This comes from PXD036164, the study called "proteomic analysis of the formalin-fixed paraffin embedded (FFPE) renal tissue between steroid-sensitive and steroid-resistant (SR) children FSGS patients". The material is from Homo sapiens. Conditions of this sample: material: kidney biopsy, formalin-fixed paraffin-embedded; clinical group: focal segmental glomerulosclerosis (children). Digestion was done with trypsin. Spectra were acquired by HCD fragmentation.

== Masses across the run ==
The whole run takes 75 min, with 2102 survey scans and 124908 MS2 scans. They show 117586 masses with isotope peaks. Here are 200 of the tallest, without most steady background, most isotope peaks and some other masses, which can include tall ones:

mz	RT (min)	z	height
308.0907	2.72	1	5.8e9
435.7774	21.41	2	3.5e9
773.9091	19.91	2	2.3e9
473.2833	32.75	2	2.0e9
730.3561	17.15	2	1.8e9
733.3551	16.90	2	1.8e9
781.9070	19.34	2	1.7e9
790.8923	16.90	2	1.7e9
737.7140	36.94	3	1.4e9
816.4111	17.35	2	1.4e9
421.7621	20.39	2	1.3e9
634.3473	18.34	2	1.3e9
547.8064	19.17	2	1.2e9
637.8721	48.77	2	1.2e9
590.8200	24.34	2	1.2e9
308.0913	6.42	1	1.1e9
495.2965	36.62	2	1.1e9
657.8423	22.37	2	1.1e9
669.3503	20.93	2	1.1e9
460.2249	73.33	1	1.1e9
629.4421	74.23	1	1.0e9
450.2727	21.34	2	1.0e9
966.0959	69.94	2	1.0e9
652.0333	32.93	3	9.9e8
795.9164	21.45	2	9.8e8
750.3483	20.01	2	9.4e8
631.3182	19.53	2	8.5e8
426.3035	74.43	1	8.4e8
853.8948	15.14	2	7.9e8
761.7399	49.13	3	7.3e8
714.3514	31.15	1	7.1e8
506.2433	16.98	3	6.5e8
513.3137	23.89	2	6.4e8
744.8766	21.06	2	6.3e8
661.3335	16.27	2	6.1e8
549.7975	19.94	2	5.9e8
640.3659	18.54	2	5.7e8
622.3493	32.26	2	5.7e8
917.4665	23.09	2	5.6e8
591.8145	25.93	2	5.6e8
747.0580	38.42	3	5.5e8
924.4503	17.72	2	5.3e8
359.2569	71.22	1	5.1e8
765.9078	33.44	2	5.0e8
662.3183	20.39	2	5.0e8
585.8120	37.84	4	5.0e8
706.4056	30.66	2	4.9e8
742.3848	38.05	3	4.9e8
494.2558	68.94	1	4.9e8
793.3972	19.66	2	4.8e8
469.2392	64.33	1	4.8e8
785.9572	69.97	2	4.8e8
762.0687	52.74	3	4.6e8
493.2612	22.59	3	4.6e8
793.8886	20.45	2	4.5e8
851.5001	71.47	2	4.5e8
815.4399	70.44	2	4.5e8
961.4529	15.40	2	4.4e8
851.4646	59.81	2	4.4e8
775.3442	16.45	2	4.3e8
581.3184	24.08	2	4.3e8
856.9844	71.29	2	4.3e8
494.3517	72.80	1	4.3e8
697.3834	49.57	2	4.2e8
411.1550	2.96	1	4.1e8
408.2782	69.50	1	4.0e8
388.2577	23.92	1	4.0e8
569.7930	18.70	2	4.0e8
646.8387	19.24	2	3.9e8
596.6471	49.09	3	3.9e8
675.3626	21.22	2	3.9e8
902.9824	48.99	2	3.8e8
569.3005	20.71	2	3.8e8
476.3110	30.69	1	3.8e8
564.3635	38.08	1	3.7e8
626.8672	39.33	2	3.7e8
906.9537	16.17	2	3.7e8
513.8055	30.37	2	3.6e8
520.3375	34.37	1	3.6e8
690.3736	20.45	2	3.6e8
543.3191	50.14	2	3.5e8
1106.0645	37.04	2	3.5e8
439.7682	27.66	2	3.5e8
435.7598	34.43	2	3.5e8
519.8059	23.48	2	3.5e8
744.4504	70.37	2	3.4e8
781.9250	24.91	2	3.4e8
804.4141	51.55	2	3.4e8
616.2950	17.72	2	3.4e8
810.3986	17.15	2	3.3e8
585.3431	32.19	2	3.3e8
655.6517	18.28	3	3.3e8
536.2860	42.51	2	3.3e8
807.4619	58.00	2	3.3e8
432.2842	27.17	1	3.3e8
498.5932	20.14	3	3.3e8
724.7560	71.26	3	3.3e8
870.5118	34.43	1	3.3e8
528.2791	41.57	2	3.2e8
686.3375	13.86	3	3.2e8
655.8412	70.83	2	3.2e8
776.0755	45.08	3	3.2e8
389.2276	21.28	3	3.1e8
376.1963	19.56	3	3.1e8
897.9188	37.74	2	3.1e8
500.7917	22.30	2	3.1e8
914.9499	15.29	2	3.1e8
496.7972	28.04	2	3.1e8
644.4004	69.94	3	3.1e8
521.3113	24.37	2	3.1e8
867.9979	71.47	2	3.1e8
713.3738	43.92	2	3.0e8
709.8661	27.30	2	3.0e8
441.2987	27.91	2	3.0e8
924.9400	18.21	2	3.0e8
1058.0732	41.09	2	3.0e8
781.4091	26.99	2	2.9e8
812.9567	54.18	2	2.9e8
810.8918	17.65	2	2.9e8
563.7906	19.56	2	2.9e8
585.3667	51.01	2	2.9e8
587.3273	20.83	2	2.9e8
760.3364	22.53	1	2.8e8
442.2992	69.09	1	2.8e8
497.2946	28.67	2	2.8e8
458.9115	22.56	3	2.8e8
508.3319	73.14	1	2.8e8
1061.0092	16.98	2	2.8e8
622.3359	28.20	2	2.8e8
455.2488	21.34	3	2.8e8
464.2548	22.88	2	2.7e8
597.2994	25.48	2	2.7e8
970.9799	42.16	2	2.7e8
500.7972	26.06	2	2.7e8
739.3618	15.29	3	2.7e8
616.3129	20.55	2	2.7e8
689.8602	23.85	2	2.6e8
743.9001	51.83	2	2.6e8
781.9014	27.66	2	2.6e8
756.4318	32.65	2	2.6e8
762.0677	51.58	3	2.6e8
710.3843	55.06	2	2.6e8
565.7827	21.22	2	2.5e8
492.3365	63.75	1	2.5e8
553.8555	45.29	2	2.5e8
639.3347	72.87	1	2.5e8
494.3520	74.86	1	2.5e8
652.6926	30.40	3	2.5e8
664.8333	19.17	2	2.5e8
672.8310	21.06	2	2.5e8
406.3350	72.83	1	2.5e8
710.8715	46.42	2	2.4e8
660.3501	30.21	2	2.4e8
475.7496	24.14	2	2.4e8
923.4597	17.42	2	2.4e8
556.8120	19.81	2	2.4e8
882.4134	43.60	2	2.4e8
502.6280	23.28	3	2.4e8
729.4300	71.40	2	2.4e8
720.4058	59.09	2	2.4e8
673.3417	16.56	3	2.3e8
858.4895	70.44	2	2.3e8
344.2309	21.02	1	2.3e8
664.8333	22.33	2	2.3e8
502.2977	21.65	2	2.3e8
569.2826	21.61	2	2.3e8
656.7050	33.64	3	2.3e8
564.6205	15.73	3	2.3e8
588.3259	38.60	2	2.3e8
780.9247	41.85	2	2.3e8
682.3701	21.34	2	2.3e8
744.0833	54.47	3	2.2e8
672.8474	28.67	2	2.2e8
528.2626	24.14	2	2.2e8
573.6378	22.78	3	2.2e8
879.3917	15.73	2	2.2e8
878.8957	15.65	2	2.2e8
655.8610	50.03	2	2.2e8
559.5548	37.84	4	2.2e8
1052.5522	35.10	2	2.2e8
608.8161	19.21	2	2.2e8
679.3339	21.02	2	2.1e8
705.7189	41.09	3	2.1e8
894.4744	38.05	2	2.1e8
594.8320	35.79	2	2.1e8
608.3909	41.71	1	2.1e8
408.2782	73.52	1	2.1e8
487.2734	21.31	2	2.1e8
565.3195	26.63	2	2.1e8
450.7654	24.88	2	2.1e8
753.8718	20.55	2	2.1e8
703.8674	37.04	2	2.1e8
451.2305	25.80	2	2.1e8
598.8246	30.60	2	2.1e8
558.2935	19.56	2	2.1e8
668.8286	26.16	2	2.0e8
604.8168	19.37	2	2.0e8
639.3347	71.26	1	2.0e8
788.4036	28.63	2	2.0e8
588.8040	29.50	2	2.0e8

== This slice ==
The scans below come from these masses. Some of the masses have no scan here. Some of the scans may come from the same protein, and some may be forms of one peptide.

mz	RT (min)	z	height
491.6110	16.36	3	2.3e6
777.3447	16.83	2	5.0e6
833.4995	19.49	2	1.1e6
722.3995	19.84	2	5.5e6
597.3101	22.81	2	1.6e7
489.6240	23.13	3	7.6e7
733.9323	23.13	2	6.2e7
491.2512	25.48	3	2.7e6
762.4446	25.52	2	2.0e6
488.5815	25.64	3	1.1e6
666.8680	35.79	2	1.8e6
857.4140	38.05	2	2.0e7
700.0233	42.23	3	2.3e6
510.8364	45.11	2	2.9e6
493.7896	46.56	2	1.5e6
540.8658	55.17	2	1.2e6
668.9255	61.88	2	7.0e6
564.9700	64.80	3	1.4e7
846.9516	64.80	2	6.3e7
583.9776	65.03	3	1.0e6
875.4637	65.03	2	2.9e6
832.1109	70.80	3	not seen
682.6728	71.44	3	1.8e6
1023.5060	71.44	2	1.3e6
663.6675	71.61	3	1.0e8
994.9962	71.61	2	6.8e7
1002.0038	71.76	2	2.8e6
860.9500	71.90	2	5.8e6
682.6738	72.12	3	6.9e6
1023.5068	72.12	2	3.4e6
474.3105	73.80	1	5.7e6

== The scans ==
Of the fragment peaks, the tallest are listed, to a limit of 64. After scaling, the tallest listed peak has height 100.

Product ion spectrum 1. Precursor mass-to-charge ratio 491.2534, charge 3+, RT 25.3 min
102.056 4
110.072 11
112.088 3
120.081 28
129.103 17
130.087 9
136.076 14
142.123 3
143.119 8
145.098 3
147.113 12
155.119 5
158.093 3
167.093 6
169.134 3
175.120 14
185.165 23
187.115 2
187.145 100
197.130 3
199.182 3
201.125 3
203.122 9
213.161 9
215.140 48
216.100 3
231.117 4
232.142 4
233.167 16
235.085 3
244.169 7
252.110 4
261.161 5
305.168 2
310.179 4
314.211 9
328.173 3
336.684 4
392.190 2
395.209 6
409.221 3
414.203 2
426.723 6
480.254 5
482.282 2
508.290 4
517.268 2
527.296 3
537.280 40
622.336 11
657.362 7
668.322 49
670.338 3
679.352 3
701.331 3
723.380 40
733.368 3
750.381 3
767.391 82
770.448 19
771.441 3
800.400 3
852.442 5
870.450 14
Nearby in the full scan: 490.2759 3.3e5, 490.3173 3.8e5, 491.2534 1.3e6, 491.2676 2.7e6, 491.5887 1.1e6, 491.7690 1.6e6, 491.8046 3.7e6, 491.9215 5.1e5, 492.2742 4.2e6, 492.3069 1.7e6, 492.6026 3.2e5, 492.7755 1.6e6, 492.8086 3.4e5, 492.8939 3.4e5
Matched peaks:
147.11	y1
310.18	y2
679.35	y10²⁺
252.11	b2
336.68	b5²⁺
517.27	b8²⁺
129.10	y1-H2O
130.09	y1-NH3
235.09	b2-NH3
328.17	b5-NH3²⁺
102.06	E immonium
110.07	H immonium
120.08	F immonium
136.08	Y immonium
Ranked matches: {"NHLLH[Carbamidomethyl]VFDEYK": "40%"}

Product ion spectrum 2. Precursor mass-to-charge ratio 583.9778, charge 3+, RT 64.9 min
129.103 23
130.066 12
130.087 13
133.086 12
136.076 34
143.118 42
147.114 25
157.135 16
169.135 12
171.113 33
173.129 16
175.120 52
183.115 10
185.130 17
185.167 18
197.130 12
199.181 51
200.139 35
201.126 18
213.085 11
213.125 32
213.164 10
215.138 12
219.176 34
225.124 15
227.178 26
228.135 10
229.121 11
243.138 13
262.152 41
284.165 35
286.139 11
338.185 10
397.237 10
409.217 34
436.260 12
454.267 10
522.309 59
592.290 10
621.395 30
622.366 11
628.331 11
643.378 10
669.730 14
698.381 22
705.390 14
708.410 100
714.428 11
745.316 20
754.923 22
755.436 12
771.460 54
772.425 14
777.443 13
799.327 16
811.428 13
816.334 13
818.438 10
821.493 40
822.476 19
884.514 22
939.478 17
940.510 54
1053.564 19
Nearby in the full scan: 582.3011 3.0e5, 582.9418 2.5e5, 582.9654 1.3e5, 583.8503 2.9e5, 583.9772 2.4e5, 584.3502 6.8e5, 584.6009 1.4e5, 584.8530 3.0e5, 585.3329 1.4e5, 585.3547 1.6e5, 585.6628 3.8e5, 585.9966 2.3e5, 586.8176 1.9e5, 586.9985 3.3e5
Matched peaks:
175.12	y1
338.19	y2
409.22	y3
522.31	y4
708.41	y6
821.49	y7
818.44	y15²⁺
228.14	b2
745.32	b7
816.33	b8
200.14	a2
136.08	Y immonium
Ranked matches: {"[Carbamidomethyl]-GLGTDEDAIISVLAYR": "30%", "GLGTDE[Carbamidomethyl]DAIISVLAYR": "15%", "GLGTDED[Carbamidomethyl]AIISVLAYR": "10%", "GLGTD[Carbamidomethyl]EDAIISVLAYR": "10%"}

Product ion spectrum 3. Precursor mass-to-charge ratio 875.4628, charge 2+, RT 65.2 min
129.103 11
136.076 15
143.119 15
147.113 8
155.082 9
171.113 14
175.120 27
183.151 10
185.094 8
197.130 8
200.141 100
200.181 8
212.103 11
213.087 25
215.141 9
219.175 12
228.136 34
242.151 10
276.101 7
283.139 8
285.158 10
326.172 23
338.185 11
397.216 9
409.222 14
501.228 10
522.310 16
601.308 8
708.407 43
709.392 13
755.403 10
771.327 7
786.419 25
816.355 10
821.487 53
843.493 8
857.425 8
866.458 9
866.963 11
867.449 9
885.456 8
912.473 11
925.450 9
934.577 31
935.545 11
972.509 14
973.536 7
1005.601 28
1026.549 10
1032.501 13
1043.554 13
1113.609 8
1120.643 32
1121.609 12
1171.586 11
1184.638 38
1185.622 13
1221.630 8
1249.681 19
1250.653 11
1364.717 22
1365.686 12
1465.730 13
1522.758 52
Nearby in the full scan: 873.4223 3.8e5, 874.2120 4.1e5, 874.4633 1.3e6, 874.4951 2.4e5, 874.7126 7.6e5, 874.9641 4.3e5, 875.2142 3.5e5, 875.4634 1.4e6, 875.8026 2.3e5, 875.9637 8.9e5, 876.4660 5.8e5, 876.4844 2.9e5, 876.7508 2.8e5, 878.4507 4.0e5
Matched peaks:
175.12	y1
338.19	y2
409.22	y3
522.31	y4
708.41	y6
821.49	y7
934.58	y8
1005.60	y9
1120.64	y10
1249.68	y11
1364.72	y12
1465.73	y13
1522.76	y14
228.14	b2
285.16	b3
501.23	b5
816.36	b8
200.14	a2
866.46	p-H2O²⁺
866.96	p-NH3²⁺
143.12	internal LG-CO
171.11	internal LG
136.08	Y immonium
Ranked matches: {"[Carbamidomethyl]-GLGTDEDAIISVLAYR": "65%"}

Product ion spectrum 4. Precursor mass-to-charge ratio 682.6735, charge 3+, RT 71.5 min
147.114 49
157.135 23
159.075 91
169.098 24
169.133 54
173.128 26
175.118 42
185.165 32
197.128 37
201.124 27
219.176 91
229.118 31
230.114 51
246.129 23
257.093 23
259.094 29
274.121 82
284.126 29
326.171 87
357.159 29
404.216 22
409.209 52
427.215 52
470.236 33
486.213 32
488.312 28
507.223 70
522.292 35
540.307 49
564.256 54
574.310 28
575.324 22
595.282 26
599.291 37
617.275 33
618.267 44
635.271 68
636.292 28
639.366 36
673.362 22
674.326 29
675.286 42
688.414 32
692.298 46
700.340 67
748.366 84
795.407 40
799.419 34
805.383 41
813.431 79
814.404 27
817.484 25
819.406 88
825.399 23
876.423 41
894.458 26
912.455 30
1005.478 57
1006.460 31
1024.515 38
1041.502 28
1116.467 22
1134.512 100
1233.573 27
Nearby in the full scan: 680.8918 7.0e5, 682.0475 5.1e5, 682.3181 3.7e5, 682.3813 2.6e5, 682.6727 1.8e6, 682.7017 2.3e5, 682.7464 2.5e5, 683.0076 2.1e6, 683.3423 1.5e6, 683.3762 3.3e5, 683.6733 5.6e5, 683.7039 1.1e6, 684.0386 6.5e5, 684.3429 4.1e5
Matched peaks:
147.11	y1
404.22	y3
564.26	y4
692.30	y5
805.38	y6
876.42	y7
1005.48	y8
1134.51	y9
1233.57	y10
274.12	b2
470.24	b4
599.29	b5
700.34	b6
813.43	b7
675.29	y5-NH3
795.41	b7-H2O
894.46	b8-H2O
246.13	a2
326.17	internal PVE
357.16	internal C[Carbamidomethyl]PV
540.31	internal PVETL
Ranked matches: {"IC[Carbamidomethyl]PVETLVEEAIQC[Carbamidomethyl]AE[Carbamidomethyl]K": "65%", "IC[Carbamidomethyl]PVETLVEE[Carbamidomethyl]AIQC[Carbamidomethyl]AEK": "5%"}

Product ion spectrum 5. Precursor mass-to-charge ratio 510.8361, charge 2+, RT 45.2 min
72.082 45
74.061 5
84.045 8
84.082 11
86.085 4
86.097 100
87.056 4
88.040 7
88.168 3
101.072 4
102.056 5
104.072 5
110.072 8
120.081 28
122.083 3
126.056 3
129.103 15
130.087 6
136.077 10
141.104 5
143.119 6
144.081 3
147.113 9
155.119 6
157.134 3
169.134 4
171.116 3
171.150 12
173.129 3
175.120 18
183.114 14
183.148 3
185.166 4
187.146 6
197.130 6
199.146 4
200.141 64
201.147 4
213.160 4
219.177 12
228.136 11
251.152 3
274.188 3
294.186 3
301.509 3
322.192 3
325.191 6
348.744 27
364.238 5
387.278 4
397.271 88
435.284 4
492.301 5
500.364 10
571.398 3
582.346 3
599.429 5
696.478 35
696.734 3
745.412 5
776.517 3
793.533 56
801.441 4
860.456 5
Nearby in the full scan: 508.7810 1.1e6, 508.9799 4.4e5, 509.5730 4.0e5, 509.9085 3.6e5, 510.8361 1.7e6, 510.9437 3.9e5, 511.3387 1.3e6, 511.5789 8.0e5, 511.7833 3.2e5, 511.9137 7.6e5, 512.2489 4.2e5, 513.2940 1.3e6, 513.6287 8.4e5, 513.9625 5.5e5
Matched peaks:
175.12	y1
274.19	y2
387.28	y3
500.36	y4
599.43	y5
696.48	y6
348.74	y6²⁺
793.53	y7
397.27	y7²⁺
228.14	b2
325.19	b3
776.52	y7-NH3
87.06	a1
200.14	a2
169.13	internal PV-CO
185.17	internal VL-CO
197.13	internal PV
213.16	internal VL
72.08	V immonium
86.10	L/I immonium
201.15	a2+i
Ranked matches: {"NLPPVLLVR": "99%"}

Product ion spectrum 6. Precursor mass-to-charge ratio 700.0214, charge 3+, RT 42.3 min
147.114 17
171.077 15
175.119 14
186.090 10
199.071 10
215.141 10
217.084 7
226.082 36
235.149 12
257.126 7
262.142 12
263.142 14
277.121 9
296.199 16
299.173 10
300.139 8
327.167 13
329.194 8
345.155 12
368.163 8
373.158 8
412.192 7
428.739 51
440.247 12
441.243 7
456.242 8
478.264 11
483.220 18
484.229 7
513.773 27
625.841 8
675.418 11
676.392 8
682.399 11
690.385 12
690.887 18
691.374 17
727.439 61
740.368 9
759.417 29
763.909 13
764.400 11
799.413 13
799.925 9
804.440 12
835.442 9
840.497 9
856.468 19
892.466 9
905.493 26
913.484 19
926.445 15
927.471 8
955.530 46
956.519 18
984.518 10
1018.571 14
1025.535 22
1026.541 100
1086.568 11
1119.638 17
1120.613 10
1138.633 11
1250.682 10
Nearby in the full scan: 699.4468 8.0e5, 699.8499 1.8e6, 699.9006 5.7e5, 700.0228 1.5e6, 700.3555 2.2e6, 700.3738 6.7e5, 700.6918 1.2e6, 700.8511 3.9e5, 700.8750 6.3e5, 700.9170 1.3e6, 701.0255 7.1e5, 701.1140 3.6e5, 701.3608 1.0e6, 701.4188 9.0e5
Matched peaks:
147.11	y1
675.42	y6
804.44	y7
905.49	y8
1018.57	y9
1119.64	y10
1250.68	y11
625.84	y11²⁺
763.91	y13²⁺
799.41	y14²⁺
217.08	b2
329.19	y6-H2O²⁺
199.07	b2-H2O
412.19	b4-H2O
483.22	b5-H2O
Ranked matches: {"ESVNAAFEMTLTEGSK[Methyl]LEK": "30%", "ESVNAAFEMTLTEGSKLE[Methyl]K": "10%"}

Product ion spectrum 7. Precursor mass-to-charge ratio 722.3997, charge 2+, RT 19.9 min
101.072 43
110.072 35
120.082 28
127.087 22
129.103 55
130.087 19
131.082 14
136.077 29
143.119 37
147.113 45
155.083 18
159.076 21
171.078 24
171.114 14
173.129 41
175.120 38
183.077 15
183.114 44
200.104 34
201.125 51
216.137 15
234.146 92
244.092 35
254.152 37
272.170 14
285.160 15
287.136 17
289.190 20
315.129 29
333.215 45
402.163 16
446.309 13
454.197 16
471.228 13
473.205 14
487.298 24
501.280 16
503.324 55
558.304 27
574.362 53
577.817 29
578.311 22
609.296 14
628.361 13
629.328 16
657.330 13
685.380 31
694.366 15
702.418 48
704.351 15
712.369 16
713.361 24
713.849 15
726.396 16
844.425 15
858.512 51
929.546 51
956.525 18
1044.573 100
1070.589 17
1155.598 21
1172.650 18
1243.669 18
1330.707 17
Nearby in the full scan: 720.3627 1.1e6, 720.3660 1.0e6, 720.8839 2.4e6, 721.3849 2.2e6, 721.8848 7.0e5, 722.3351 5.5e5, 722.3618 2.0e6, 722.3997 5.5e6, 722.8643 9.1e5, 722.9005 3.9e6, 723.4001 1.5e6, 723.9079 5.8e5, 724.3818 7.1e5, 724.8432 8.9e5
Matched peaks:
147.11	y1
234.15	y2
333.22	y3
503.32	y5
574.36	y6
702.42	y7
858.51	y8
929.55	y9
1044.57	y10
1243.67	y12
1330.71	y13
201.13	b2
129.10	y1-H2O
130.09	y1-NH3
216.14	y2-H2O
1155.60	y11-NH3
577.82	y11-H2O²⁺
578.31	y11-NH3²⁺
183.11	b2-H2O
254.15	b3-H2O
173.13	a2
131.08	internal SA-CO
143.12	internal GL-CO
159.08	internal SA
171.11	internal GL
200.10	internal AQ
244.09	internal QD
287.14	internal SAQ
315.13	internal AQD
402.16	internal SAQD
101.07	Q immonium
Ranked matches: {"ISAQDAK[Formyl]QAGLVSK": "90%"}

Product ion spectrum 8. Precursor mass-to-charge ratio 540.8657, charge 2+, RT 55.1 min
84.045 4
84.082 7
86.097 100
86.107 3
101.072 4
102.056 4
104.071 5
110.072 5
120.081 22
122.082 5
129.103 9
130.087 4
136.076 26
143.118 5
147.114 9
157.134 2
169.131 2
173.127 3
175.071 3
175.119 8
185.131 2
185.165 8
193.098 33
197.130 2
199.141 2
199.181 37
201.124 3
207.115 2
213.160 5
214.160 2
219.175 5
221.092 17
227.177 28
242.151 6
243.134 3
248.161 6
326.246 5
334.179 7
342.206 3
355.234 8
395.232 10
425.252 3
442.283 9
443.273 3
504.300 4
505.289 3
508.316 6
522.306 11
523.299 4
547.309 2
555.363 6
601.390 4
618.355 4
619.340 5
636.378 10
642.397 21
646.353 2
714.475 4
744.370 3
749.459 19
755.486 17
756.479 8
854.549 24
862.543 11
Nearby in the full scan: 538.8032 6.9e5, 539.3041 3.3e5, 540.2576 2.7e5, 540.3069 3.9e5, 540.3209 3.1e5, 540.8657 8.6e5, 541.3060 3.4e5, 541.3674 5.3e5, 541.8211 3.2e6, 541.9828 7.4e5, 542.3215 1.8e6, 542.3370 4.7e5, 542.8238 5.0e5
Matched peaks:
175.12	y1
442.28	y4
555.36	y5
642.40	y6
755.49	y7
854.55	y8
227.18	b2
326.25	b3
425.25	y4-NH3
199.18	a2
185.17	internal IV-CO
197.13	internal PV
201.12	internal LS
213.16	internal IV
86.10	L/I immonium
Ranked matches: {"LIVLSLPVAR": "99%"}

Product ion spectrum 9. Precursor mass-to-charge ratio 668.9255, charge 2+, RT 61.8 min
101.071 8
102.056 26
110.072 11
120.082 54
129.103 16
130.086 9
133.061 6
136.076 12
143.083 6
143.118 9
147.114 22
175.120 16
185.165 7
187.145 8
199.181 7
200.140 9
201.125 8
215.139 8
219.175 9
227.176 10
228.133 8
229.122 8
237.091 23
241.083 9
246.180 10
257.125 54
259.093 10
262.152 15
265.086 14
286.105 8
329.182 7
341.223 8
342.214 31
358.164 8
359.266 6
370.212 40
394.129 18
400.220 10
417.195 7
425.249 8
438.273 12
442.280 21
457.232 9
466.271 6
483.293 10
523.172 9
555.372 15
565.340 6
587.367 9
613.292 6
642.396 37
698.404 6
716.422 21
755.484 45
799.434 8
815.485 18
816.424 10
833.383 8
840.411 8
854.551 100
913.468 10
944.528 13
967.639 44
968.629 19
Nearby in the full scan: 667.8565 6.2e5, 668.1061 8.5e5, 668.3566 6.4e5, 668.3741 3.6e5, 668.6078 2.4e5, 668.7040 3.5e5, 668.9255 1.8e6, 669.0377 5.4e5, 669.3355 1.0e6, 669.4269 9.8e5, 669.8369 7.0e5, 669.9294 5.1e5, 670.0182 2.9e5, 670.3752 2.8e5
Relative to scan 8, the neutral mass is about 256.12 Da heavier. Shared peaks include scan 8's y1, y4, y5, y6, y7 and y8. Shifted by that mass: that scan's b2 to 483.29 (b5 here).
Matched peaks:
175.12	y1
442.28	y4
555.37	y5
642.40	y6
755.48	y7
854.55	y8
967.64	y9
143.08	b2
257.13	b3
370.21	b4
483.29	b5
425.25	y4-NH3
466.27	b5-NH3
565.34	b6-NH3
342.21	a4
199.18	internal LI-CO
201.13	internal LS
227.18	internal LI
341.22	internal NLI
Ranked matches: {"AANLIVLSLPVAR": "99%"}

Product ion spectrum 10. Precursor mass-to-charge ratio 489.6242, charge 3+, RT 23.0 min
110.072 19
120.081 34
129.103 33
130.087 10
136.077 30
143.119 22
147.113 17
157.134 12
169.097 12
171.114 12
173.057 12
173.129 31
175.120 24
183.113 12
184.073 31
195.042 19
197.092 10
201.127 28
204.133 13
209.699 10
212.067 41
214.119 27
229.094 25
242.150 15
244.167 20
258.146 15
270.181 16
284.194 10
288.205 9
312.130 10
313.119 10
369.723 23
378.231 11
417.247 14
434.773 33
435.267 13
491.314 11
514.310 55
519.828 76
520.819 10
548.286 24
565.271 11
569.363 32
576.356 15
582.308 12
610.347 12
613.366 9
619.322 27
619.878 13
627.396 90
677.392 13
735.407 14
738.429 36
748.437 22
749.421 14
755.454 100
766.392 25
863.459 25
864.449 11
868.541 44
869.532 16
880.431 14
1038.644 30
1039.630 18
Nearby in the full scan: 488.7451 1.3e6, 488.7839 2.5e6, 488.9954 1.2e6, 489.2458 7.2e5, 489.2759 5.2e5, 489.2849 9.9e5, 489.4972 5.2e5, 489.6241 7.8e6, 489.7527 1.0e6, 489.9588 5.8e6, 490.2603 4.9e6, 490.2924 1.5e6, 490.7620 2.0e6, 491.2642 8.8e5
Matched peaks:
147.11	y1
244.17	y2
514.31	y4
627.40	y5
755.45	y6
378.23	y6²⁺
868.54	y7
434.77	y7²⁺
491.31	y8²⁺
1038.64	y9
519.83	y9²⁺
569.36	y10²⁺
619.88	y11²⁺
229.09	b2
129.10	y1-H2O
130.09	y1-NH3
738.43	y6-NH3
369.72	y6-NH3²⁺
212.07	b2-NH3
312.13	b3-H2O
313.12	b3-NH3
143.12	internal GL-CO
171.11	internal GL
242.15	internal IQ
258.15	internal TVG
270.18	internal VGL
Ranked matches: {"NNTVGLIQLNRPK": "99%"}
Probably mixed in: VNFAMNVGK (2+, m/z 490.26): y2 204.13, b2 214.12, y4 417.25, y5 548.29, y6 619.32, y7 766.39, y8 880.43

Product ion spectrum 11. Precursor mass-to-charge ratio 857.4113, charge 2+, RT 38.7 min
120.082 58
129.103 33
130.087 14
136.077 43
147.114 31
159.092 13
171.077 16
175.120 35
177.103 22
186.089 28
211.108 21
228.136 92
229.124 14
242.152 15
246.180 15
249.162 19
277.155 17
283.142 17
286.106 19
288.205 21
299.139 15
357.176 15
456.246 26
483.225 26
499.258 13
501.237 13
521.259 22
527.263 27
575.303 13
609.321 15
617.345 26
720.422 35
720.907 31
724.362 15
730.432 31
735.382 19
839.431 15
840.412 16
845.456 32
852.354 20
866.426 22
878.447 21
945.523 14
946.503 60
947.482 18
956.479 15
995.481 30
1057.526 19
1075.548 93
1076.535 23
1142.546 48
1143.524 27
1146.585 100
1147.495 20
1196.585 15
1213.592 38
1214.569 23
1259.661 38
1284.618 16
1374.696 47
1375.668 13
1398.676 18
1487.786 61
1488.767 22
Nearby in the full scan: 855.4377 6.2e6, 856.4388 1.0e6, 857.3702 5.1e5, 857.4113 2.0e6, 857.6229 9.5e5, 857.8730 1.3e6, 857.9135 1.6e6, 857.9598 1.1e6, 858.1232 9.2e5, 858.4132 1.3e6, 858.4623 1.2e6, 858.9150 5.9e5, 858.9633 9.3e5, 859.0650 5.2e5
Matched peaks:
147.11	y1
521.26	y5
735.38	y7
866.43	y8
995.48	y9
1142.55	y10
1213.59	y11
1284.62	y12
1398.68	y13
501.24	b5
129.10	y1-H2O
130.09	y1-NH3
483.23	b5-H2O
120.08	F immonium
Ranked matches: {"ESVNAAFEMTLTEGSK": "98%"}
Probably mixed in: VQLDLAETDLSQGVAR (2+, m/z 857.96): y1 175.12, b2 228.14, b4 456.25, y6 617.35, y8 845.46, y9 946.50, y10 1075.55, y11 1146.59, y12 1259.66, y13 1374.70, y14 1487.79

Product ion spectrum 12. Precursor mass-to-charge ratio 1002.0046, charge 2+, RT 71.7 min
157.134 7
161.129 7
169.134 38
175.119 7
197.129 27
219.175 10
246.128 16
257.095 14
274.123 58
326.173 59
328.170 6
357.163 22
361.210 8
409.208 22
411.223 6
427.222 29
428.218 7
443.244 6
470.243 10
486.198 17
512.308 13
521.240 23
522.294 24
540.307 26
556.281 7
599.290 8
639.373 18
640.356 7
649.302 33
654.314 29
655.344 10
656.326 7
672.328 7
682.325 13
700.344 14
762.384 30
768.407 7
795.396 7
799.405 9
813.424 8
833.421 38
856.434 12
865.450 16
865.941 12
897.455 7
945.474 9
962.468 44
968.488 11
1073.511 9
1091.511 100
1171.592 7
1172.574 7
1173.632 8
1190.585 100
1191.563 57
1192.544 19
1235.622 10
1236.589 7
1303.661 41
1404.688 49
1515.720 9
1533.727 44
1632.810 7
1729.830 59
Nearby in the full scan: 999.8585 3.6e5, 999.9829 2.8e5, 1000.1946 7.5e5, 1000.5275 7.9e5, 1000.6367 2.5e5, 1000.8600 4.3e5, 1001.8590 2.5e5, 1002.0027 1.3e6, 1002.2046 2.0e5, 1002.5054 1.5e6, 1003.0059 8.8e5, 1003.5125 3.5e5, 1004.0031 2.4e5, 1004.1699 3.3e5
Matched peaks:
161.13	y1
361.21	y3
521.24	y4
649.30	y5
762.38	y6
833.42	y7
962.47	y8
1091.51	y9
1190.59	y10
1303.66	y11
1404.69	y12
1533.73	y13
1632.81	y14
865.45	y15²⁺
274.12	b2
470.24	b4
599.29	b5
700.34	b6
813.42	b7
1073.51	y9-H2O
1172.57	y10-H2O
1515.72	y13-H2O
856.43	y15-H2O²⁺
682.33	b6-H2O
795.40	b7-H2O
246.13	a2
169.13	internal PV-CO
197.13	internal PV
326.17	internal PVE
357.16	internal C[Carbamidomethyl]PV
427.22	internal PVET
540.31	internal PVETL
639.37	internal PVETLV
Ranked matches: {"IC[Carbamidomethyl]PVETLVEEAIQC[Carbamidomethyl]AEK[Methyl]": "70%", "IC[Carbamidomethyl]PVETLVEEAIQC[Carbamidomethyl]AE[Methyl]K": "20%"}

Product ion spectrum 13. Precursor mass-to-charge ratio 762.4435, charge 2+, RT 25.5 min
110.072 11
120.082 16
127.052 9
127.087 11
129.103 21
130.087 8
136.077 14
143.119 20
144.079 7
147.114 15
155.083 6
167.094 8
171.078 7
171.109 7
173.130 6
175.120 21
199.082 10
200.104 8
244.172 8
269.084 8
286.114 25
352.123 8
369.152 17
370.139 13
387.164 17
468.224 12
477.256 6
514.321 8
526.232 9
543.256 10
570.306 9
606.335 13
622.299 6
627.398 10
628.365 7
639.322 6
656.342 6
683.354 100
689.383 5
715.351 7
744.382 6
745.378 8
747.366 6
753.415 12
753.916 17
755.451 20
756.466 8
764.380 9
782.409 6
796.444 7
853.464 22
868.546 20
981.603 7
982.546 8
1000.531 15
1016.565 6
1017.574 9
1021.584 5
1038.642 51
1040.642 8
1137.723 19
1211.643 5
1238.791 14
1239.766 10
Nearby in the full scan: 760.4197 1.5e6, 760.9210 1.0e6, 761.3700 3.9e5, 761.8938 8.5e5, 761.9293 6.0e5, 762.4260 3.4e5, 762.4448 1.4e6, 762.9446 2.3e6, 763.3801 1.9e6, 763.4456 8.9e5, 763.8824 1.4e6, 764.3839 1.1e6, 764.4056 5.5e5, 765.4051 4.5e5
Compared with scan 10, the neutral mass is about 57.02 Da heavier. Shared peaks include that scan's y1, y2, y4, y5, y6, y7 and y9. Shifted by that mass: scan 10's b2 to 286.11.
Matched peaks:
147.11	y1
244.17	y2
514.32	y4
627.40	y5
755.45	y6
868.55	y7
981.60	y8
1038.64	y9
1137.72	y10
286.11	b2
387.16	b3
543.26	b5
656.34	b6
689.38	b12²⁺
129.10	y1-H2O
130.09	y1-NH3
269.08	b2-NH3
369.15	b3-H2O
370.14	b3-NH3
468.22	b4-H2O
526.23	b5-NH3
639.32	b6-NH3
144.08	a1
753.92	p-NH3²⁺
Ranked matches: {"[Carbamidomethyl]-NNTVGLIQLNRPK": "65%"}

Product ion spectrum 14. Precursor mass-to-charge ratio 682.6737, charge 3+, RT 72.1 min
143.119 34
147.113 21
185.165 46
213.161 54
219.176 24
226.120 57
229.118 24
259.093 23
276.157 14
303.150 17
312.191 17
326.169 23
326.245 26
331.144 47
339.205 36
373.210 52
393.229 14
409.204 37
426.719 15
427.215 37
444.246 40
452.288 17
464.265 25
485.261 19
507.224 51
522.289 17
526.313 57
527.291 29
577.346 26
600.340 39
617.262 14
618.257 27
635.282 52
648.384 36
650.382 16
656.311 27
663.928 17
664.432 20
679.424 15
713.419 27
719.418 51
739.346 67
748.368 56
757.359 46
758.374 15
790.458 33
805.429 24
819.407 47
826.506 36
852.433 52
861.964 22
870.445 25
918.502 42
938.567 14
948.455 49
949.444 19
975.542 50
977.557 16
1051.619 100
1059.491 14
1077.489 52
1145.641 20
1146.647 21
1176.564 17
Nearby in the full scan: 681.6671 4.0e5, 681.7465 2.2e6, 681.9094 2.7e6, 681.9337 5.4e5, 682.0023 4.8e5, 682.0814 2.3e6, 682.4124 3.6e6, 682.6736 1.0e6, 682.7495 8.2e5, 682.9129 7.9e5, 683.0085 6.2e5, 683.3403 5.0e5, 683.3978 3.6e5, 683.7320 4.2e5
Matched peaks:
147.11	y1
276.16	y2
507.22	y4
635.28	y5
748.37	y6
819.41	y7
948.46	y8
1077.49	y9
1176.56	y10
331.14	b2
656.31	b5
757.36	b6
870.45	b7
618.26	y5-NH3
1059.49	y9-H2O
739.35	b6-H2O
852.43	b7-H2O
143.12	a1
303.15	a2
Ranked matches: {"[Carbamidomethyl]-IC[Carbamidomethyl]PVETLVEEAIQC[Carbamidomethyl]AEK": "85%"}

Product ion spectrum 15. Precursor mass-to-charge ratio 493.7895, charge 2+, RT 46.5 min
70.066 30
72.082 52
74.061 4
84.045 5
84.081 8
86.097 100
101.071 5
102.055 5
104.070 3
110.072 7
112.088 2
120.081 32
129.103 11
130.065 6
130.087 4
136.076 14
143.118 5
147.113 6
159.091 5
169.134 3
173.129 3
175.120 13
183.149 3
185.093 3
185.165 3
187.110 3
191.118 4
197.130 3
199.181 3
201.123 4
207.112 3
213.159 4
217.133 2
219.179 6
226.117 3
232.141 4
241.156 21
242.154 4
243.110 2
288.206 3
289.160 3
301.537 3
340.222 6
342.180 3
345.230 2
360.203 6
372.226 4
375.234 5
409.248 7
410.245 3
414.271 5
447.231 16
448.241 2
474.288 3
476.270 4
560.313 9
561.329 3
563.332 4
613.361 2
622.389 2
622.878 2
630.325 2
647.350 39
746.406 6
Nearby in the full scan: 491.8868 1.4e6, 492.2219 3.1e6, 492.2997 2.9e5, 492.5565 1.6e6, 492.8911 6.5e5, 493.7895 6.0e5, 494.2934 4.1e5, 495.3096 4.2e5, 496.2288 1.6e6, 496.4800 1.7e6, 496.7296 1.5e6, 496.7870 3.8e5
Matched peaks:
175.12	y1
232.14	y2
289.16	y3
360.20	y4
447.23	y5
560.31	y6
647.35	y7
746.41	y8
241.16	b2
340.22	b3
630.33	y7-NH3
409.25	b4-H2O
213.16	a2
173.13	internal SL-CO
187.11	internal VS
201.12	internal SL
72.08	V immonium
86.10	L/I immonium
112.09	R-NH3 immonium
Ranked matches: {"[Formyl]-VLVSLSAGGR": "90%"}

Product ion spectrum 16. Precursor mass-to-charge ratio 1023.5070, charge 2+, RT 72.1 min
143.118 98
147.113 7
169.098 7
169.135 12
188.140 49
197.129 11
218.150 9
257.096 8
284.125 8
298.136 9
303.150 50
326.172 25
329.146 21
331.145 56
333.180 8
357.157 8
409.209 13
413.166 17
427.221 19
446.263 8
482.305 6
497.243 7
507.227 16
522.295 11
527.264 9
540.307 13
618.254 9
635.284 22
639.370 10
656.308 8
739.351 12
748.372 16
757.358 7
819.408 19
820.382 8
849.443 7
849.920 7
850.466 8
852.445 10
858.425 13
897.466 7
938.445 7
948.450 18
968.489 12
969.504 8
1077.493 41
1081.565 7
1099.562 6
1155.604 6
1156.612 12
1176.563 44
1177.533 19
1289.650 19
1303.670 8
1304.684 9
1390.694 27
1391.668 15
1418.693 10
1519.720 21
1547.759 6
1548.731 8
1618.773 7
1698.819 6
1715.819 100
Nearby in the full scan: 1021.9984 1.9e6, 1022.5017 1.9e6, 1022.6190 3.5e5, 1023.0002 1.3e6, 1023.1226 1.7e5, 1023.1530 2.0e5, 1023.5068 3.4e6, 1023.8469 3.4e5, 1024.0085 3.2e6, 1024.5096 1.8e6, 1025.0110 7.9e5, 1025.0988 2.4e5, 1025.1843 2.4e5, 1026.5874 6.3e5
Same neutral mass as scan 14, at another charge and at about the same time. The peaks in common include scan 14's y1, y4, y5, y6, y7, y8, y9 and y10.
Matched peaks:
147.11	y1
507.23	y4
635.28	y5
748.37	y6
819.41	y7
948.45	y8
1077.49	y9
1176.56	y10
1289.65	y11
1390.69	y12
1519.72	y13
858.43	y15²⁺
938.45	y16²⁺
331.15	b2
527.26	b4
656.31	b5
757.36	b6
969.50	b8
618.25	y5-NH3
1698.82	y15-NH3
849.92	y15-NH3²⁺
739.35	b6-H2O
852.45	b7-H2O
143.12	a1
303.15	a2
169.14	internal PV-CO
197.13	internal PV
326.17	internal PVE
427.22	internal PVET
540.31	internal PVETL
639.37	internal PVETLV
Ranked matches: {"[Carbamidomethyl]-IC[Carbamidomethyl]PVETLVEEAIQC[Carbamidomethyl]AEK": "80%"}

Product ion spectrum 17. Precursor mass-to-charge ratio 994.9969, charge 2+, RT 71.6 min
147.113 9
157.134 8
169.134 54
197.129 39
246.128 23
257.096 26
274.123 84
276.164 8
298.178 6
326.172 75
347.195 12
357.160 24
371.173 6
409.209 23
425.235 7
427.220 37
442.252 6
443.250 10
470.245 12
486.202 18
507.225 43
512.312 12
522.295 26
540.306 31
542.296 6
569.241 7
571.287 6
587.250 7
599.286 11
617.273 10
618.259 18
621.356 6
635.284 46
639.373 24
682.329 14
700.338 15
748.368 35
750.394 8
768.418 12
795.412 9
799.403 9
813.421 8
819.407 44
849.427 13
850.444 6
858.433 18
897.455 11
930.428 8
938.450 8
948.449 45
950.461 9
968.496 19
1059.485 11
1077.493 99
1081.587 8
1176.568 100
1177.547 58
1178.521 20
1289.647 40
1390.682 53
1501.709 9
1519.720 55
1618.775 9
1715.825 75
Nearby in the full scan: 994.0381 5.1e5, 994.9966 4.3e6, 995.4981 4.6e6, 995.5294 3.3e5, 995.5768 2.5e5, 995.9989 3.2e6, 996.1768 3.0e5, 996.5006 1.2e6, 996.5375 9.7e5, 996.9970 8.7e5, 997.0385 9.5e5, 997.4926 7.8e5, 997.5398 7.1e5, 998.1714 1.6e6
Against scan 14, this peptide measures about 57.02 Da lighter. The peaks in common include that scan's y1, y4, y5, y6, y7, y8, y9 and y10. Moved by the same mass: scan 14's b2 to 274.12, b5 to 599.29, b6 to 700.34, b7 to 813.42.
Matched peaks:
147.11	y1
347.20	y3
507.23	y4
635.28	y5
748.37	y6
819.41	y7
948.45	y8
1077.49	y9
1176.57	y10
1289.65	y11
1390.68	y12
858.43	y15²⁺
938.45	y16²⁺
274.12	b2
371.17	b3
470.25	b4
599.29	b5
700.34	b6
813.42	b7
617.27	y5-H2O
618.26	y5-NH3
1059.49	y9-H2O
849.43	y15-H2O²⁺
682.33	b6-H2O
795.41	b7-H2O
246.13	a2
442.25	a4
169.13	internal PV-CO
197.13	internal PV
326.17	internal PVE
357.16	internal C[Carbamidomethyl]PV
427.22	internal PVET
443.25	internal VETL
486.20	internal C[Carbamidomethyl]PVE
540.31	internal PVETL
639.37	internal PVETLV
Ranked matches: {"IC[Carbamidomethyl]PVETLVEEAIQC[Carbamidomethyl]AEK": "99%"}

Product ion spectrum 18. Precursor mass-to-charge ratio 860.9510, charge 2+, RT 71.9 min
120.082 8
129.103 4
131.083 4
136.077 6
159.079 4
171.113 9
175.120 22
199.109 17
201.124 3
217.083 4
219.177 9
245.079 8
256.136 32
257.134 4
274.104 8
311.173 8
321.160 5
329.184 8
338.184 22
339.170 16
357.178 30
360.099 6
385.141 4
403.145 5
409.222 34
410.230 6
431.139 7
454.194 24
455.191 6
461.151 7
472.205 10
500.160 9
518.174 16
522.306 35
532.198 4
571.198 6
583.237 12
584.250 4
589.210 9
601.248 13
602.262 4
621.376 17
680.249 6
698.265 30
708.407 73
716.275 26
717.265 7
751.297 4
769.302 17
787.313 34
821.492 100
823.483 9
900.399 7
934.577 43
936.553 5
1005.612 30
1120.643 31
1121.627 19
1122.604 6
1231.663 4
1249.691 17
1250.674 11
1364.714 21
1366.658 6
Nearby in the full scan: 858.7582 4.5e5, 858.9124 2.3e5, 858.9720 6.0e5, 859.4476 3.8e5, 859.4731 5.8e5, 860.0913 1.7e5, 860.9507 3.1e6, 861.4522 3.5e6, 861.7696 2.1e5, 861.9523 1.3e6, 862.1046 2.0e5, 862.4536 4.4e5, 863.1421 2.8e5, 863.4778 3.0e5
Matched peaks:
175.12	y1
338.18	y2
409.22	y3
522.31	y4
621.38	y5
708.41	y6
821.49	y7
934.58	y8
1005.61	y9
1120.64	y10
1249.69	y11
1364.71	y12
199.11	b2
357.18	b4
472.21	b5
601.25	b6
716.28	b7
787.31	b8
900.40	b9
321.16	y2-NH3
339.17	b4-H2O
454.19	b5-H2O
583.24	b6-H2O
698.27	b7-H2O
769.30	b8-H2O
171.11	a2
329.18	a4
131.08	internal GT-CO
159.08	internal GT
201.12	internal IS
217.08	internal TD
245.08	internal DE
274.10	internal GTD
403.15	internal GTDE
461.15	internal TDED
136.08	Y immonium
Ranked matches: {"[Formyl]-GLGTDEDAIISVLAYR": "90%"}

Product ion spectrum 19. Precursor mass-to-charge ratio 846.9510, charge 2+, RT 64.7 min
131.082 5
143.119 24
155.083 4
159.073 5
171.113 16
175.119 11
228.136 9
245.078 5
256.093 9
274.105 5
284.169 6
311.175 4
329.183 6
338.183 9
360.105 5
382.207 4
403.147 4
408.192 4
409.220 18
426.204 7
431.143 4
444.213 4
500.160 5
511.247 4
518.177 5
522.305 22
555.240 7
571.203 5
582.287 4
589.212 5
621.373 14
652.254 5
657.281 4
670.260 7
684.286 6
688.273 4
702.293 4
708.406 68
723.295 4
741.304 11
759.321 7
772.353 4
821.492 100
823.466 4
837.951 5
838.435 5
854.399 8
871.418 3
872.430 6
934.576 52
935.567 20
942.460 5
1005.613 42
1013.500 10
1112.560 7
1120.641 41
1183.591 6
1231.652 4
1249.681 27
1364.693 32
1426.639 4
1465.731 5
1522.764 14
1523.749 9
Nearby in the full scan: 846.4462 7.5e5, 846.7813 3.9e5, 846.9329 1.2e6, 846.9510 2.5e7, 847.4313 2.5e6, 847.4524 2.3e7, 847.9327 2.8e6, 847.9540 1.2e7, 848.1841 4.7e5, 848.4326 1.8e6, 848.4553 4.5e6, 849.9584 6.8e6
Relative to scan 18, this peptide measures about 28.00 Da lighter. Shared peaks include scan 18's y4, y5, y6, y7, y8, y9, y10 and y11. Shifted by that mass: scan 18's b2 to 171.11, b4 to 329.18, b5 to 444.21, b7 to 688.27, b8 to 759.32.
Matched peaks:
175.12	y1
338.18	y2
409.22	y3
522.31	y4
621.37	y5
708.41	y6
821.49	y7
934.58	y8
1005.61	y9
1120.64	y10
1249.68	y11
1522.76	y14
171.11	b2
228.14	b3
329.18	b4
444.21	b5
688.27	b7
759.32	b8
311.18	b4-H2O
426.20	b5-H2O
555.24	b6-H2O
741.30	b8-H2O
854.40	b9-H2O
143.12	a2
838.44	p-NH3²⁺
245.08	internal DE
256.09	internal GTD-H2O
274.11	internal GTD
360.11	internal DED
403.15	internal GTDE
431.14	internal DEDA
Ranked matches: {"GLGTDEDAIISVLAYR": "99%"}

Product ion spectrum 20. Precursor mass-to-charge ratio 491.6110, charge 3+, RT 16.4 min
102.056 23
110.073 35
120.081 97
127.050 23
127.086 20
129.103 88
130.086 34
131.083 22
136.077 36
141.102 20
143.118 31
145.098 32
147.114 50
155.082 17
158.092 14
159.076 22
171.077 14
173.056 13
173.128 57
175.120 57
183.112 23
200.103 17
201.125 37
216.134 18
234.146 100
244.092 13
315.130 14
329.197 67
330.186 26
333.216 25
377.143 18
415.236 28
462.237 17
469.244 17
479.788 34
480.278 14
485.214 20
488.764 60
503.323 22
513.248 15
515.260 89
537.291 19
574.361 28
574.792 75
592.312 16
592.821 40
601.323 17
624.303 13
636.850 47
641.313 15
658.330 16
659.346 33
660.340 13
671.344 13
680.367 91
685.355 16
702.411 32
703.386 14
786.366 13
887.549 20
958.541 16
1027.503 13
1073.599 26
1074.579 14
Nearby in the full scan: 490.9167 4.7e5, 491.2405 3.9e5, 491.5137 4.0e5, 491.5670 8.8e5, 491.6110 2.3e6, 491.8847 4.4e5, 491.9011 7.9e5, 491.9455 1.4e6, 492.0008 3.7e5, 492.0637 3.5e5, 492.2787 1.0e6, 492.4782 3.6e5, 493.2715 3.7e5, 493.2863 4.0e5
Relative to scan 7, the neutral mass is about 29.03 Da heavier. The peaks in common include scan 7's b2, y1, y2, y3, y5, y6 and y7. Shifted by that mass: scan 7's y10 to 1073.60.
Matched peaks:
147.11	y1
234.15	y2
333.22	y3
503.32	y5
574.36	y6
702.41	y7
479.79	y9²⁺
1073.60	y10
537.29	y10²⁺
601.32	y11²⁺
636.85	y12²⁺
680.37	y13²⁺
201.13	b2
1027.50	b10
129.10	y1-H2O
130.09	y1-NH3
216.13	y2-H2O
592.82	y11-NH3²⁺
183.11	b2-H2O
173.13	a2
315.13	internal AQD
Ranked matches: {"ISAQDAK[Carbamidomethyl]QAGLVSK": "70%"}

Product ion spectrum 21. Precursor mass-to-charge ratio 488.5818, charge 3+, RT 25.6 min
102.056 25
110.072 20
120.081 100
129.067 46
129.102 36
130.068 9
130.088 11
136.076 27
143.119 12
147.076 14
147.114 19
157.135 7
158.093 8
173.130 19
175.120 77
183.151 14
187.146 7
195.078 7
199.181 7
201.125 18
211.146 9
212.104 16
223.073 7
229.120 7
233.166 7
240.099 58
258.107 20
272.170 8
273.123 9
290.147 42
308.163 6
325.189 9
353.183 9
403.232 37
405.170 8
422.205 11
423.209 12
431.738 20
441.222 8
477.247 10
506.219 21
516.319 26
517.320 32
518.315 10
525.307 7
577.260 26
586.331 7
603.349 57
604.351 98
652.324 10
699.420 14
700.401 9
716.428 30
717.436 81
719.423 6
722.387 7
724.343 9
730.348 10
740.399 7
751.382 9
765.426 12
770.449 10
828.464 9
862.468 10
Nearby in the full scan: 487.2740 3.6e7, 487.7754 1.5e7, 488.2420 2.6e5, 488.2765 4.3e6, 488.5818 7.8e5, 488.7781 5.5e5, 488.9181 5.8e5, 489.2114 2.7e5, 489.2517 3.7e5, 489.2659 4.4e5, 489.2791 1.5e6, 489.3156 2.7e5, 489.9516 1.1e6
Matched peaks:
175.12	y1
290.15	y2
405.17	y3
506.22	y4
577.26	y5
740.40	b6
158.09	y1-NH3
273.12	y2-NH3
722.39	b6-H2O
120.08	F immonium
136.08	Y immonium
Ranked matches: {"KLFYSTFATDDR": "99%"}

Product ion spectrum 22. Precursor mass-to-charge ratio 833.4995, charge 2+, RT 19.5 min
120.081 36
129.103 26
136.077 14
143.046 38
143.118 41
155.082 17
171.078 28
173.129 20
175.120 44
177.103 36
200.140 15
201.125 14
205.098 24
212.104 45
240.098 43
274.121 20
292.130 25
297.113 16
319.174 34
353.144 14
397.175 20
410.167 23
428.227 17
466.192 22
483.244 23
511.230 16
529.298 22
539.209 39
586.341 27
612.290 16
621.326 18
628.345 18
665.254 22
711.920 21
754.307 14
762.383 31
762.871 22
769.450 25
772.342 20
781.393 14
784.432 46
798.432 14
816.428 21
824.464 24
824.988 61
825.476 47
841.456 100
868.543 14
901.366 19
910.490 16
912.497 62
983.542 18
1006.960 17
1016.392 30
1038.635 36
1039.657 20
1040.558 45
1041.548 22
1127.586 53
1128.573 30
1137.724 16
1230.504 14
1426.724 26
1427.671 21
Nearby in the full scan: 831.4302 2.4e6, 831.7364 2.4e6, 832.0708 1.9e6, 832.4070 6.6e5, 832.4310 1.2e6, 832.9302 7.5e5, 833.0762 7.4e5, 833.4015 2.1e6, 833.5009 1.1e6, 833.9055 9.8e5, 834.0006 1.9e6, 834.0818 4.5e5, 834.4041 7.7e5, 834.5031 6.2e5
Matched peaks:
868.54	y7
1038.64	y9
1137.72	y10
200.14	b2
428.23	b4
628.35	b6
798.43	b8
711.92	b13²⁺
129.10	y1-H2O
824.99	p-NH3²⁺
Ranked matches: {"GK[Methyl]NNTVGLIQLNRPK": "40%"}

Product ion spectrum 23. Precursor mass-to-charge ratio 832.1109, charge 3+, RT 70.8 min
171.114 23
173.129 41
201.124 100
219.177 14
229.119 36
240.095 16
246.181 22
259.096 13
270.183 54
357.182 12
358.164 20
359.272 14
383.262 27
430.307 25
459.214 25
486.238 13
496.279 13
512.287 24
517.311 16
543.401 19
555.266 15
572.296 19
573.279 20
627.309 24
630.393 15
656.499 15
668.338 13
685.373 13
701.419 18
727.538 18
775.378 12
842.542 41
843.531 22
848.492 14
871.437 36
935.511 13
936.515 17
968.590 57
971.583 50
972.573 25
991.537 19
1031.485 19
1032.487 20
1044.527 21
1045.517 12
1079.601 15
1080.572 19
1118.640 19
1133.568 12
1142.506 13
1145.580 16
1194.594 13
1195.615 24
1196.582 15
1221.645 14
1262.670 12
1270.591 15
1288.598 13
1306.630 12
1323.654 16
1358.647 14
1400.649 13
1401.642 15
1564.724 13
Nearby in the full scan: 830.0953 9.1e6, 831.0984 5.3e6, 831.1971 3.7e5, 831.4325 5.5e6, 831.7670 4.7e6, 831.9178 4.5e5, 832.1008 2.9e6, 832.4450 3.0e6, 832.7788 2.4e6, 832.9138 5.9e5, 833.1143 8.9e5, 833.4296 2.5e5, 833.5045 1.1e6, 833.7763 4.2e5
Matched peaks:
246.18	y2
359.27	y3
430.31	y4
842.54	y8
971.58	y9
1118.64	y10
229.12	b2
358.16	b3
1044.53	b9
1145.58	b10
573.28	b10²⁺
668.34	b6-H2O
1358.65	b13-H2O
201.12	a2
Ranked matches: {"DIEQSIK[Methyl]SETSGSFEDALLAIVK": "30%", "DIEQSIKSE[Methyl]TSGSFEDALLAIVK": "10%"}

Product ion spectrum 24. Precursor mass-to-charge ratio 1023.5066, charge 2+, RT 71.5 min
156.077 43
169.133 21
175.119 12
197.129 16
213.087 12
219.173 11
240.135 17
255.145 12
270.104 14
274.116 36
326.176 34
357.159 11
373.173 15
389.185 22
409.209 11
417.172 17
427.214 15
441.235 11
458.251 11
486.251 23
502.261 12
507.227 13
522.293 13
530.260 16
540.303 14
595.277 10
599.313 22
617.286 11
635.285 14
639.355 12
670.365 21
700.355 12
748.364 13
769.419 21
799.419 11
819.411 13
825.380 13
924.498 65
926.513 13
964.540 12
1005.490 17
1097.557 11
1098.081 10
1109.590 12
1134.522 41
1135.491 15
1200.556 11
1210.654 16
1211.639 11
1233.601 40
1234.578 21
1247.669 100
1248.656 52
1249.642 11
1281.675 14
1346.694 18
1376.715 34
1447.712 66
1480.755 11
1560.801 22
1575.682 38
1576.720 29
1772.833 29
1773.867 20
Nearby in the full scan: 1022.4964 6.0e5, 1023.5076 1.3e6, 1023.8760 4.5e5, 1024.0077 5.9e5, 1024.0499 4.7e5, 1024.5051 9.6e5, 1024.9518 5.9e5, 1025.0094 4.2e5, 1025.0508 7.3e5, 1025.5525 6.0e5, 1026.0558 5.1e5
Matched peaks:
507.23	y4
635.29	y5
748.36	y6
819.41	y7
1005.49	y8
1134.52	y9
1233.60	y10
617.29	y10²⁺
1346.69	y11
1447.71	y12
Ranked matches: {"IC[Carbamidomethyl]PVETLVEE[Carbamidomethyl]AIQC[Carbamidomethyl]AEK": "35%"}

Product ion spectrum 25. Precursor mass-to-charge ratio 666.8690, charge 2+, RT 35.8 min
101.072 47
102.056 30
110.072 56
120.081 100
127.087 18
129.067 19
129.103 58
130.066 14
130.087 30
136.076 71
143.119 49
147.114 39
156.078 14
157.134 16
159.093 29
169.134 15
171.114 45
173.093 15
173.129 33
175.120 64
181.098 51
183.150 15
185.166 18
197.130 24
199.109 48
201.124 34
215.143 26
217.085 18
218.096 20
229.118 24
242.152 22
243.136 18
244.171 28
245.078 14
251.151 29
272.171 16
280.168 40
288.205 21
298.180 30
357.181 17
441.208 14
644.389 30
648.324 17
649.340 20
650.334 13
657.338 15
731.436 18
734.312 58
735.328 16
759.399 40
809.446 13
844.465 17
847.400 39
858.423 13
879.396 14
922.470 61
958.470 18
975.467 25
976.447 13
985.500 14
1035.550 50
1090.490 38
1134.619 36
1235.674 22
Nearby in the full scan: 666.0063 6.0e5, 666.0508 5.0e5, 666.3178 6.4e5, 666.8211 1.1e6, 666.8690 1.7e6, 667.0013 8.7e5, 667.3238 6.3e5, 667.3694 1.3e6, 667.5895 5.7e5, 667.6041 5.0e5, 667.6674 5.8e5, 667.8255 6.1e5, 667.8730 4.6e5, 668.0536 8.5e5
Matched peaks:
175.12	y1
288.21	y2
644.39	y5
759.40	y6
922.47	y7
1035.55	y8
1134.62	y9
1235.67	y10
199.11	b2
298.18	b3
181.10	b2-H2O
280.17	b3-H2O
171.11	a2
357.18	internal VQE
101.07	Q immonium
102.06	E immonium
136.08	Y immonium
Ranked matches: {"PTVLYDVQELR": "99%"}

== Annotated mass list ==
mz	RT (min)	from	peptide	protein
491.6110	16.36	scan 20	ISAQDAK[Carbamidomethyl]QAGLVSK (uncertain)	ECHS1, if the peptide is right
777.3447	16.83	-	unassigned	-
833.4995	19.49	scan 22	GK[Methyl]NNTVGLIQLNRPK (only a guess)	ECHS1, if the peptide is right
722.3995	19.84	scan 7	ISAQDAK[Formyl]QAGLVSK	ECHS1
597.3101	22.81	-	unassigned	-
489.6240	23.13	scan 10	NNTVGLIQLNRPK	ECHS1
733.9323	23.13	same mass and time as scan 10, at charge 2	NNTVGLIQLNRPK	ECHS1
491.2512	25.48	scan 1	NHLLH[Carbamidomethyl]VFDEYK (only a guess)	ANXA4, if the peptide is right
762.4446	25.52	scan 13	[Carbamidomethyl]-NNTVGLIQLNRPK (uncertain)	ECHS1, if the peptide is right
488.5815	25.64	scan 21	KLFYSTFATDDR	ECHS1
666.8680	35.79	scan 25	PTVLYDVQELR	ANXA4
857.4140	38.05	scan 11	ESVNAAFEMTLTEGSK	ECHS1
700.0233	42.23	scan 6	ESVNAAFEMTLTEGSK[Methyl]LEK (only a guess)	ECHS1, if the peptide is right
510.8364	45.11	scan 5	NLPPVLLVR	SLC12A1
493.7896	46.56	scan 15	[Formyl]-VLVSLSAGGR	ANXA4
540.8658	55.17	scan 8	LIVLSLPVAR	SLC12A1
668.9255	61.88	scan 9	AANLIVLSLPVAR	SLC12A1
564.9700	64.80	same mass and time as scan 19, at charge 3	GLGTDEDAIISVLAYR	ANXA4
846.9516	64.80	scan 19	GLGTDEDAIISVLAYR	ANXA4
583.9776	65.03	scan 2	[Carbamidomethyl]-GLGTDEDAIISVLAYR (only a guess)	ANXA4, if the peptide is right
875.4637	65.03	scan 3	[Carbamidomethyl]-GLGTDEDAIISVLAYR (uncertain)	ANXA4, if the peptide is right
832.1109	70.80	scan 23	DIEQSIK[Methyl]SETSGSFEDALLAIVK (only a guess)	ANXA4, if the peptide is right
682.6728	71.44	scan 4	IC[Carbamidomethyl]PVETLVEEAIQC[Carbamidomethyl]AE[Carbamidomethyl]K (uncertain)	ECHS1, if the peptide is right
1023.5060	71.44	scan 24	IC[Carbamidomethyl]PVETLVEE[Carbamidomethyl]AIQC[Carbamidomethyl]AEK (only a guess)	ECHS1, if the peptide is right
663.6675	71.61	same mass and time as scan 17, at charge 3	IC[Carbamidomethyl]PVETLVEEAIQC[Carbamidomethyl]AEK	ECHS1
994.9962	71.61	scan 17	IC[Carbamidomethyl]PVETLVEEAIQC[Carbamidomethyl]AEK	ECHS1
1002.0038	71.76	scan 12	IC[Carbamidomethyl]PVETLVEEAIQC[Carbamidomethyl]AEK[Methyl] (site uncertain)	ECHS1
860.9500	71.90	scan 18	[Formyl]-GLGTDEDAIISVLAYR	ANXA4
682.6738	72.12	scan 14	[Carbamidomethyl]-IC[Carbamidomethyl]PVETLVEEAIQC[Carbamidomethyl]AEK	ECHS1
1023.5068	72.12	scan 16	[Carbamidomethyl]-IC[Carbamidomethyl]PVETLVEEAIQC[Carbamidomethyl]AEK (uncertain)	ECHS1, if the peptide is right
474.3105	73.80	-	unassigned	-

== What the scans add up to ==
- Scans 5, 8 and 9: 3 peptides of Solute carrier family 12 member 1 (SLC12A1, Q13621). These scans cover residues 1049-1061 and 1080-1088 of its 1099 residues.
- Scans 7, 10, 11, 12, 14, 17 and 21: 5 peptides of Enoyl-CoA hydratase, mitochondrial (ECHS1, P30084). These scans cover residues 44-56, 198-228, 242-257 and 261-272 of its 290 residues. Scans 4, 6, 13, 16, 20, 22 and 24 may belong here too.
- Scans 15, 18, 19 and 25: 3 peptides of Annexin A4 (ANXA4, P09525). These scans cover residues 29-44, 86-96 and 151-160 of its 319 residues. Scans 1, 2, 3 and 23 may belong here too.